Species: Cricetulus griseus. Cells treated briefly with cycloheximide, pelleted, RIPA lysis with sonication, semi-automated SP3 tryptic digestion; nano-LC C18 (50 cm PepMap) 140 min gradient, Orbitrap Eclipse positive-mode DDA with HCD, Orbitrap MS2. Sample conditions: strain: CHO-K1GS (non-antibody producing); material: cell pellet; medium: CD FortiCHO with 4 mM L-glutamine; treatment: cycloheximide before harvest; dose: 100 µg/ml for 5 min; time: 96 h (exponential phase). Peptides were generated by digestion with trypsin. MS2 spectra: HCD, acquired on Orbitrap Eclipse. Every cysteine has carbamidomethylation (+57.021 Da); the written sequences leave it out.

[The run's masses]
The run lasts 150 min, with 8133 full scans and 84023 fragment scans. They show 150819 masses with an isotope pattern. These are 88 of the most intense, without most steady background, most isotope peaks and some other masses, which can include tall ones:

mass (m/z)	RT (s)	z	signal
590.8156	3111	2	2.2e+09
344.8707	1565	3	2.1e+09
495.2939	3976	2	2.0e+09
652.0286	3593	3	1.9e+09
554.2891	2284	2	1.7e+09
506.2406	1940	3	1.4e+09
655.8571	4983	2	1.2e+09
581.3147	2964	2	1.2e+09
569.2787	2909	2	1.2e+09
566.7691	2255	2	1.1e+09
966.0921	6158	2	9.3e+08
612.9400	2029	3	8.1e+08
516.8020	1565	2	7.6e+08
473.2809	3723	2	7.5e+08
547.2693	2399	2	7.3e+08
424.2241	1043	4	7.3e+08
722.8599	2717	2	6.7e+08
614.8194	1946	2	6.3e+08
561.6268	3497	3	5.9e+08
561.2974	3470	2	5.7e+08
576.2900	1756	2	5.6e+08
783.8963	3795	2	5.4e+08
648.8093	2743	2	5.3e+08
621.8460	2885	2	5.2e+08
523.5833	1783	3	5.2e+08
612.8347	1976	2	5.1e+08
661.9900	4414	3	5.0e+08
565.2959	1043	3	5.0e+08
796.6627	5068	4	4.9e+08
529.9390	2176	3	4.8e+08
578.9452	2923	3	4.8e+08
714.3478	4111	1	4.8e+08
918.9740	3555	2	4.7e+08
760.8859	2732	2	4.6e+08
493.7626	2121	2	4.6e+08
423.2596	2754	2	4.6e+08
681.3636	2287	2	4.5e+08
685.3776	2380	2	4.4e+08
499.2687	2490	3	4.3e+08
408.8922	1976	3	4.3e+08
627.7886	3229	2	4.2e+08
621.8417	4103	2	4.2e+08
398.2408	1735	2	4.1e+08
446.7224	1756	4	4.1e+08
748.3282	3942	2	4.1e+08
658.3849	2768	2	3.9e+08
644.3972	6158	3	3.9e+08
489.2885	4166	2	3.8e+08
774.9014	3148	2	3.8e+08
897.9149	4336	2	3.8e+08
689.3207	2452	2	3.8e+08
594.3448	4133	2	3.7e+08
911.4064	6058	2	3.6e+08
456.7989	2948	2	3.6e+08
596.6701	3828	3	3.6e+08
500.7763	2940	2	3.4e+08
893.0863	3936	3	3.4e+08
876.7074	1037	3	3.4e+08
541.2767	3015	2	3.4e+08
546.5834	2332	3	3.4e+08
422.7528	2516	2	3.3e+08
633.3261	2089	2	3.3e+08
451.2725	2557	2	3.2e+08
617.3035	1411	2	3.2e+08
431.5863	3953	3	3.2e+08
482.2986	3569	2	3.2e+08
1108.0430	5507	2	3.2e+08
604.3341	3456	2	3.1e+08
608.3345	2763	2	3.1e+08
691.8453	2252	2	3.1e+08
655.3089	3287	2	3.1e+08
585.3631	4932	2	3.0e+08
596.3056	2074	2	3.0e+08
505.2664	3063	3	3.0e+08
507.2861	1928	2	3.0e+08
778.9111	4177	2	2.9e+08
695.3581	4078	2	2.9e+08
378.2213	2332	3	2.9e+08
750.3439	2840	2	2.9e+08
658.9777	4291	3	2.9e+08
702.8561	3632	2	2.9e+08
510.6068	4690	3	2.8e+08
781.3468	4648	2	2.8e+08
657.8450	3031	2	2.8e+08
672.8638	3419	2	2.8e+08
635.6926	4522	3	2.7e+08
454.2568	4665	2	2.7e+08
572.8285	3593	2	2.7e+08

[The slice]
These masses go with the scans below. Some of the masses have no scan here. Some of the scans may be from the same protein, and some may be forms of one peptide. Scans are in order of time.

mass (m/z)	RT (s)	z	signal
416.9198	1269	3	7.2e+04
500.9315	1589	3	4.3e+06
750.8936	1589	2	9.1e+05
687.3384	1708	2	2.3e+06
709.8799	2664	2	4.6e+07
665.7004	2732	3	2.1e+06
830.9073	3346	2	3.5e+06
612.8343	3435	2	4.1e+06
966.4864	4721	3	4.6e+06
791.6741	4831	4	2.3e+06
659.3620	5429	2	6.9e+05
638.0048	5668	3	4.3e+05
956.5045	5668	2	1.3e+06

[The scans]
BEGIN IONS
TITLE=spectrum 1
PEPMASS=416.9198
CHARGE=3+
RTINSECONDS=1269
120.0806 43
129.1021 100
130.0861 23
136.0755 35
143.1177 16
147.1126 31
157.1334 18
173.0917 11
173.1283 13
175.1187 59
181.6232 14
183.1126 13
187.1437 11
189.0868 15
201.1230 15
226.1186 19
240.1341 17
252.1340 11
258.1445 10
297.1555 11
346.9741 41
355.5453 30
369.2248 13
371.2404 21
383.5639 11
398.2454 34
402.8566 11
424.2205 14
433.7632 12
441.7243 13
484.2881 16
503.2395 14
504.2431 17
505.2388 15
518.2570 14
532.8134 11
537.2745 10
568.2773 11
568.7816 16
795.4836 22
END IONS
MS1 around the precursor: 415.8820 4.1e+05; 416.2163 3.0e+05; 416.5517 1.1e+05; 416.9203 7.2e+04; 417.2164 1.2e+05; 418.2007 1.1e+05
Fragment ions: 175.1187 y1+ | 398.2454 y7++ | 355.5453 y10+++ | 795.4836 y7+ | 371.2404 y3+ | 157.1334 a2+ | 240.1341 internal APA | 484.2881 y9++ | 433.7632 y8++ | 297.1555 internal PAQ | 532.8134 y10++
Ranked matches:
  LAPTAPAQKPVR (0.99)

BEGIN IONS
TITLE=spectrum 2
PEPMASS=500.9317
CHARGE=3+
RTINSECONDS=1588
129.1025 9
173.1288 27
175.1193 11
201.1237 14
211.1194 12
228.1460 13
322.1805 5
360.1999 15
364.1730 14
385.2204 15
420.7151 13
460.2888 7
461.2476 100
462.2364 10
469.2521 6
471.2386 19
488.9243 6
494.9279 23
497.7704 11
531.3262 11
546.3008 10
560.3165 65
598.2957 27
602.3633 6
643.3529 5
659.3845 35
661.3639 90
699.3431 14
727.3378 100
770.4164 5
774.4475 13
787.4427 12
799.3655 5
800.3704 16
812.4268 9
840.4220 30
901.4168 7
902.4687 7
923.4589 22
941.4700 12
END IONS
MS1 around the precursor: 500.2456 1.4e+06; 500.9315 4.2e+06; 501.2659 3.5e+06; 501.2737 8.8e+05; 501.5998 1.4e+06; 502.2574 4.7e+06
Fragment ions: 727.3378 b7+ | 461.2476 y4+ | 661.3639 y6+ | 560.3165 y5+ | 840.4220 b8+ | 598.2957 b6+ | 173.1288 internal TV-CO | 494.9279 parent-H2O+++ | 923.4589 b9-H2O+ | 471.2386 b9++ | 360.1999 y3+ | 364.1730 b7++ | 201.1237 internal TV | 699.3431 a7+ | 420.7151 b8++ | 774.4475 y7+ | 228.1460 b2+ | 211.1194 b2-NH3+ | 941.4700 b9+ | 175.1193 y1+ | 462.2364 b9-H2O++ | 812.4268 a8+ | 469.2521 b5+ | 322.1805 y6-H2O++ | 643.3529 y6-H2O+
Ranked matches:
  ARPGSEELTVTNAR (0.99)

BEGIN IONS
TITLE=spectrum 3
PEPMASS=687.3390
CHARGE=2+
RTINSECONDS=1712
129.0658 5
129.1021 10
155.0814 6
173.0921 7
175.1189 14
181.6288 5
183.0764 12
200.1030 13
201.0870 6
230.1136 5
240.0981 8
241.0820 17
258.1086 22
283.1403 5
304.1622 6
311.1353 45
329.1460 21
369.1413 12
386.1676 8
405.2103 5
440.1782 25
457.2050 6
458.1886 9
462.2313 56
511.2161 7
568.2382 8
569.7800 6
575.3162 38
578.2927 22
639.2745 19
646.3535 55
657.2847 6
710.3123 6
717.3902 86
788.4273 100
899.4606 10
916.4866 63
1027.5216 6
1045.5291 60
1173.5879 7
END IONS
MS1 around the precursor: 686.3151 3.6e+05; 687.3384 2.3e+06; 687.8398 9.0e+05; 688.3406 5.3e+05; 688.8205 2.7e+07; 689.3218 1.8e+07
Fragment ions: 788.4273 y8+ | 717.3902 y7+ | 916.4866 y9+ | 1045.5291 y10+ | 462.2313 y4+ | 646.3535 y6+ | 311.1353 b3-H2O+ | 575.3162 y5+ | 440.1782 b4-H2O+ | 258.1086 internal QE | 578.2927 y11-H2O++ | 329.1460 b3+ | 639.2745 b6-H2O+ | 175.1189 y1+ | 200.1030 internal AQ | 183.0764 b2-H2O+ | 899.4606 y9-NH3+ | 458.1886 b4+ | 240.0981 internal QE-H2O | 386.1676 internal QEQ | 568.2382 b5-H2O+ | 173.0921 a2+ | 1173.5879 y11+ | 657.2847 b6+ | 1027.5216 y10-H2O+ | 457.2050 internal AQEQ | 710.3123 b7-H2O+ | 304.1622 y2+ | 201.0870 b2+ | 230.1136 internal QE-CO | 405.2103 y3+
Ranked matches:
  EAQEQAAALGTER (0.99)

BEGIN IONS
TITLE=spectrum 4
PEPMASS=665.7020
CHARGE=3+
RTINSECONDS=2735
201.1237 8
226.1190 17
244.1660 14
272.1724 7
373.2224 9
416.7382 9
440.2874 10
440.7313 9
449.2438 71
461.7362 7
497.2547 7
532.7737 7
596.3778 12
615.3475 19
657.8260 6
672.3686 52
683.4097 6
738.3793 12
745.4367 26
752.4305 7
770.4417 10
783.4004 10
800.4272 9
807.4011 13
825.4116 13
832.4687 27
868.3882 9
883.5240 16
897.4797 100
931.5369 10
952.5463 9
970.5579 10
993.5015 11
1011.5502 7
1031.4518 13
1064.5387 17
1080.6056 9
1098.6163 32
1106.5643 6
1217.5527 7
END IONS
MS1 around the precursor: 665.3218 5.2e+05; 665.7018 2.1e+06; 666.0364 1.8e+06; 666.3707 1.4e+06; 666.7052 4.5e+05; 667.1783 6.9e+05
Fragment ions: 897.4797 y9+ | 449.2438 y9++ | 672.3686 y7+ | 1098.6163 b11+ | 615.3475 y6+ | 226.1190 internal QP | 883.5240 b9+ | 596.3778 b6+ | 770.4417 b8+ | 970.5579 b10+ | 783.4004 y8-NH3+ | 952.5463 b10-H2O+ | 800.4272 y8+ | 440.7313 y9-NH3++ | 1080.6056 b11-H2O+ | 201.1237 internal LS | 752.4305 b8-H2O+ | 683.4097 b7+
Ranked matches:
  SKGPLLSSLSQPQGPTAAQK (0.90)

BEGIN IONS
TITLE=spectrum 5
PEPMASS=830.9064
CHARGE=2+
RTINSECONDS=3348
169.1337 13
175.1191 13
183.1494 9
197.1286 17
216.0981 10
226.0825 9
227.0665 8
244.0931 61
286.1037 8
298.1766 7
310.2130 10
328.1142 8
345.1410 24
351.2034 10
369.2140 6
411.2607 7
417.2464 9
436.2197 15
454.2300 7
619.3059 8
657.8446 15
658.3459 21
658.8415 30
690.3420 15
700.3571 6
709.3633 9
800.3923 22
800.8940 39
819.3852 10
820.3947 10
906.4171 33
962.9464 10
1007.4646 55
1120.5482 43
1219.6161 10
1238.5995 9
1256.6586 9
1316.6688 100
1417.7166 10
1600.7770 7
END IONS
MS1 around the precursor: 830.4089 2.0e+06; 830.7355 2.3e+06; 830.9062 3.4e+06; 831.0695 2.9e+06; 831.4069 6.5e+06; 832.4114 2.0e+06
Fragment ions: 1316.6688 y12+ | 244.0931 b2+ | 1007.4646 y9+ | 1120.5482 y10+ | 906.4171 y8+ | 658.8415 y12++ | 345.1410 b3+ | 197.1286 internal PV | 690.3420 y6+ | 169.1337 internal PV-CO | 175.1191 y1+ | 820.3947 y7+ 13C | 819.3852 y7+ | 216.0981 a2+ | 1417.7166 y13+ | 1219.6161 y11+ | 310.2130 internal PVL | 417.2464 y3+ | 226.0825 b2-H2O+ | 709.3633 y13++ | 619.3059 y5+ | 328.1142 b3-NH3+ | 227.0665 b2-NH3+ | 411.2607 internal TPVL | 298.1766 internal TPV | 700.3571 y13-H2O++
Ranked matches:
  NETPVLTSEASDLER (0.99)

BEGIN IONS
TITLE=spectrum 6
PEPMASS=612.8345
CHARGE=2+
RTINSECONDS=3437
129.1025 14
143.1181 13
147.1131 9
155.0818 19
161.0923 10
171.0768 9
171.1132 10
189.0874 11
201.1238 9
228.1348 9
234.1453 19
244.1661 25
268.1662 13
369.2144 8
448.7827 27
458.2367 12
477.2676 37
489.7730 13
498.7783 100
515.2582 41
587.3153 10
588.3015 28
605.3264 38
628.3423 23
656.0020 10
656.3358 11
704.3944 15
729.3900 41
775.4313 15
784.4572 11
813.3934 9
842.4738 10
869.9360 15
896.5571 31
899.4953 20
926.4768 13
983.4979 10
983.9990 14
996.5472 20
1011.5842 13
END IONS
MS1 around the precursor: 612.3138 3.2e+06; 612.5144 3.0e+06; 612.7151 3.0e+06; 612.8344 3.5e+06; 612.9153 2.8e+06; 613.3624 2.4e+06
Fragment ions: 498.7783 y10++ | 729.3900 y7+ | 515.2582 y5+ | 628.3423 y6+ | 996.5472 y10+ | 899.4953 y9+ | 489.7730 y10-H2O++ | 268.1662 internal PGL | 458.2367 y4+ | 842.4738 y8+ | 201.1238 a2+ | 369.2144 internal PGLT
Ranked matches:
  LDPGLTLGPGER (0.99)

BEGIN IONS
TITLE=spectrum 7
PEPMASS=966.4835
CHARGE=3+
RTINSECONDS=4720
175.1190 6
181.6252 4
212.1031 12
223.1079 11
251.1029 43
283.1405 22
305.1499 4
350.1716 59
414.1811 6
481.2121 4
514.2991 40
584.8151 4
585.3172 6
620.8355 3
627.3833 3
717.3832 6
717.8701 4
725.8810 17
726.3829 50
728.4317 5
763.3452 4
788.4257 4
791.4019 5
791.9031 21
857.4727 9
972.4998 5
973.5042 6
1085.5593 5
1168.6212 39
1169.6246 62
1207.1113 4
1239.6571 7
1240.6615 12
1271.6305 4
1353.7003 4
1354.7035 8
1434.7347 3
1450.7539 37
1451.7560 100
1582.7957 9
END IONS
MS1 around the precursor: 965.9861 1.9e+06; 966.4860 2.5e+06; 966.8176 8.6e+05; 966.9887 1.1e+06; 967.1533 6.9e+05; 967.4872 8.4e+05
Against scan 3, the neutral mass is about 1523.77 Da heavier. Shared peaks include scan 3's y1+, y7+ and y8+.
Fragment ions: 223.1079 y4-NH3++ | 175.1190 y1+ | 717.3832 y7+ | 1085.5593 y20++ | 788.4257 y8+
Ranked matches:
  LDQENQGLQEQLKEAQEQAAALGTER (0.60)
Apparently also in the isolation window: SYVMPNAPVDETIPLER (2+), giving 251.1029 b2+ | 350.1716 b3+ | 481.2121 b4+ | 514.2991 y4+ | 627.3833 y5+ | 728.4317 y6+ | 763.3452 b7+ | 857.4727 y7+ | 972.4998 y8+ | 1168.6212 y10+ | 1239.6571 y11+ | 1353.7003 y12+ | 1450.7539 y13+

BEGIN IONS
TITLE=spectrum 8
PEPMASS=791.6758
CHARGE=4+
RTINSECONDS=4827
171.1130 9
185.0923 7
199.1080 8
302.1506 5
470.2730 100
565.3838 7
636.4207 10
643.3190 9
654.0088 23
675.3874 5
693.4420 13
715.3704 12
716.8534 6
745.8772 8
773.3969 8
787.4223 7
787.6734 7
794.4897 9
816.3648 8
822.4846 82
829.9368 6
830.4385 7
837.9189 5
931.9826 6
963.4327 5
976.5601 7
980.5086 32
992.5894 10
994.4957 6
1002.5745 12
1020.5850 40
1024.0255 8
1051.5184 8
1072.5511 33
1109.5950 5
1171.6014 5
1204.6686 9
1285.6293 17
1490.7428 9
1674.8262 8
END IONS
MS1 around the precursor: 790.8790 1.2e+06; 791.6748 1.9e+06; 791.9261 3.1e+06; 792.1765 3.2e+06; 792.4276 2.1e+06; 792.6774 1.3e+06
Fragment ions: 470.2730 y4+ | 822.4846 b8+ | 1020.5850 b10+ | 1072.5511 y21++ | 980.5086 y19++ | 654.0088 y19+++ | 1285.6293 y13+ | 693.4420 b7+ | 1002.5745 b10-H2O+ | 715.3704 y21+++ | 636.4207 b6+ | 992.5894 a10+ | 643.3190 y13++ | 794.4897 a8+ | 1204.6686 b12+ | 171.1130 internal PT-CO | 199.1080 internal PT | 1051.5184 y11+ | 1024.0255 y20++ | 773.3969 y15++ | 787.6734 parent-NH3++++ 13C | 787.4223 parent-NH3++++ | 565.3838 b5+ | 185.0923 internal PS | 830.4385 y16++ 13C | 716.8534 y14++ | 931.9826 y18++ | 994.4957 y10+ | 829.9368 y16++ | 675.3874 internal PGFLLF | 302.1506 internal PGF | 1171.6014 y23++
Ranked matches:
  VRPVLAGEPTPSPGFLLFPHGPAGPSDPPTR (0.99)

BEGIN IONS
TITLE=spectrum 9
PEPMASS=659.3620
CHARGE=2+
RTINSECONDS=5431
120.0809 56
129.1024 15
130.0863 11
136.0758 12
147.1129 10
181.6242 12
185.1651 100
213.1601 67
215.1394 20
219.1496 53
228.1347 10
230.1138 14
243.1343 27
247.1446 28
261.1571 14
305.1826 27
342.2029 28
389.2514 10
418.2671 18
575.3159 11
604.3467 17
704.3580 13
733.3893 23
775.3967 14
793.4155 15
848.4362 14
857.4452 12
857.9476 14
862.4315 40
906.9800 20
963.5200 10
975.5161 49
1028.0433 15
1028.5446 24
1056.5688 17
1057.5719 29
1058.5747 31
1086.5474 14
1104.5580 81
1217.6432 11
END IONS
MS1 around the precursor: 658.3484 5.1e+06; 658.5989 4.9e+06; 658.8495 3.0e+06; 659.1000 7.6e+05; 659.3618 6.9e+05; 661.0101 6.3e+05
Fragment ions: 185.1651 a2+ | 1104.5580 y9+ | 213.1601 b2+ | 975.5161 y8+ | 862.4315 y7+ | 342.2029 b3+ | 243.1343 internal LE | 305.1826 y3+ | 733.3893 y6+ | 215.1394 internal LE-CO | 418.2671 y4+ | 604.3467 y5+ | 129.1024 y1-H2O+ | 1086.5474 y9-H2O+ | 1217.6432 y10+ | 130.0863 y1-NH3+ | 147.1129 y1+
Ranked matches:
  VLELEEWLGTK via the M+1 peak (0.99)

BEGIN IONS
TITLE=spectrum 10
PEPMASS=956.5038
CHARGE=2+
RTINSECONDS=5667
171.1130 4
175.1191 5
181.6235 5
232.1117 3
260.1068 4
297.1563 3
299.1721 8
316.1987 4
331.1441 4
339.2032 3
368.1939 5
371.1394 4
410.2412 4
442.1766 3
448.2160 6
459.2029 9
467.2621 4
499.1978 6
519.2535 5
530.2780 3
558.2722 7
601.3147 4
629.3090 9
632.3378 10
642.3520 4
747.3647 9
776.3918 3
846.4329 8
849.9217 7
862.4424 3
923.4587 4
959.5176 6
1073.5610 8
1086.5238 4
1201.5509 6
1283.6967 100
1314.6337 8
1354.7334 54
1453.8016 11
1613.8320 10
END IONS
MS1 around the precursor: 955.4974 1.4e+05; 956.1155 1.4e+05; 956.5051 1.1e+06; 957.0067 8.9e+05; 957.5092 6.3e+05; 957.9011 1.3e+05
Fragment ions: 1283.6967 y12+ | 1354.7334 y13+ | 1453.8016 y14+ | 632.3378 y6+ | 1613.8320 y15+ | 629.3090 b6+ | 459.2029 b4+ | 747.3647 y7+ | 299.1721 b3+ | 846.4329 y8+ | 1073.5610 y10+ | 558.2722 b5+ | 448.2160 y4+ | 959.5176 y9+ | 519.2535 y5+ | 175.1191 y1+ | 171.1130 b2+ | 642.3520 y12++ | 331.1441 internal CVA | 601.3147 a6+ | 260.1068 internal CV | 862.4424 y16-H2O++ | 442.1766 b4-NH3+ | 530.2780 a5+ | 232.1117 internal CV-CO
Ranked matches:
  GLQCVAPLNLVDLAGSER (0.99)
Apparently also in the isolation window: LTPTSVLDYFGTESVQR (2+), giving 776.3918 y7+ | 923.4587 y8+ | 1086.5238 y9+ | 1201.5509 y10+ | 1314.6337 y11+

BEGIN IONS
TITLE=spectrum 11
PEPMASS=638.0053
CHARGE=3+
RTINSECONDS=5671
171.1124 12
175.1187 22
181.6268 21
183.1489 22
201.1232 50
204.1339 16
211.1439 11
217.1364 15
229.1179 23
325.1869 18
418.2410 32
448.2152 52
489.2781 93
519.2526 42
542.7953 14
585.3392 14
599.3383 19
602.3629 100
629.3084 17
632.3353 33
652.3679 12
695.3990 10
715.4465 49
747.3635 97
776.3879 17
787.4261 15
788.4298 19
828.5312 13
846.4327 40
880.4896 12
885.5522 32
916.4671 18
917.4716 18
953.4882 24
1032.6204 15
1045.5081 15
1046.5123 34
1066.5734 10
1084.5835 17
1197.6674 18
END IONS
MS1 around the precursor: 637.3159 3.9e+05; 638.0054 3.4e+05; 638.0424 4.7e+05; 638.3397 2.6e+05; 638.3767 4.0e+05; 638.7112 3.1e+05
Same neutral mass as scan 10, at another charge and at about the same time. Shared peaks include that scan's b2+, b6+, y1+, y4+, y5+, y6+, y7+ and y8+.
Fragment ions: 747.3635 y7+ | 448.2152 y4+ | 519.2526 y5+ | 846.4327 y8+ | 632.3353 y6+ | 953.4882 b9+ | 175.1187 y1+ | 325.1869 internal PLN | 629.3084 b6+ | 171.1124 b2+ | 652.3679 internal PLNLVD | 1066.5734 b10+
Ranked matches:
  GLQCVAPLNLVDLAGSER (0.99)

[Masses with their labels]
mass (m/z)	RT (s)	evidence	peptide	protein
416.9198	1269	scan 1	LAPTAPAQKPVR	Kinesin-like protein KIFC1 (Q60443)
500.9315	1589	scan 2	ARPGSEELTVTNAR	Kinesin-like protein KIFC1 (Q60443)
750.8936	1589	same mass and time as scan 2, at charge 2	ARPGSEELTVTNAR	Kinesin-like protein KIFC1 (Q60443)
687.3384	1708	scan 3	EAQEQAAALGTER	Kinesin-like protein KIFC1 (Q60443)
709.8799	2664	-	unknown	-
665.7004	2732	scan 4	SKGPLLSSLSQPQGPTAAQK	Kinesin-like protein KIFC1 (Q60443)
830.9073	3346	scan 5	NETPVLTSEASDLER	Smim26
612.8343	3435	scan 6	LDPGLTLGPGER	Kinesin-like protein KIFC1 (Q60443)
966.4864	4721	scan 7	LDQENQGLQEQLKEAQEQAAALGTER (uncertain)	Kinesin-like protein KIFC1 (Q60443), if the peptide is right
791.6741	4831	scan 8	VRPVLAGEPTPSPGFLLFPHGPAGPSDPPTR	Kinesin-like protein KIFC1 (Q60443)
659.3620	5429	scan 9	VLELEEWLGTK via the M+1 peak	Kinesin-like protein KIFC1 (Q60443)
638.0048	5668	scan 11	GLQCVAPLNLVDLAGSER	Kinesin-like protein KIFC1 (Q60443)
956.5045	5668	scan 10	GLQCVAPLNLVDLAGSER	Kinesin-like protein KIFC1 (Q60443)

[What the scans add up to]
- Scans 1, 2, 3, 4, 6, 8, 9, 10 and 11: 8 peptides of Kinesin-like protein KIFC1 (Q60443). These scans cover residues 26-45, 67-78, 123-135, 163-173, 267-297, 439-452 and 503-532 of its 622 residues. Scan 7 may belong here too.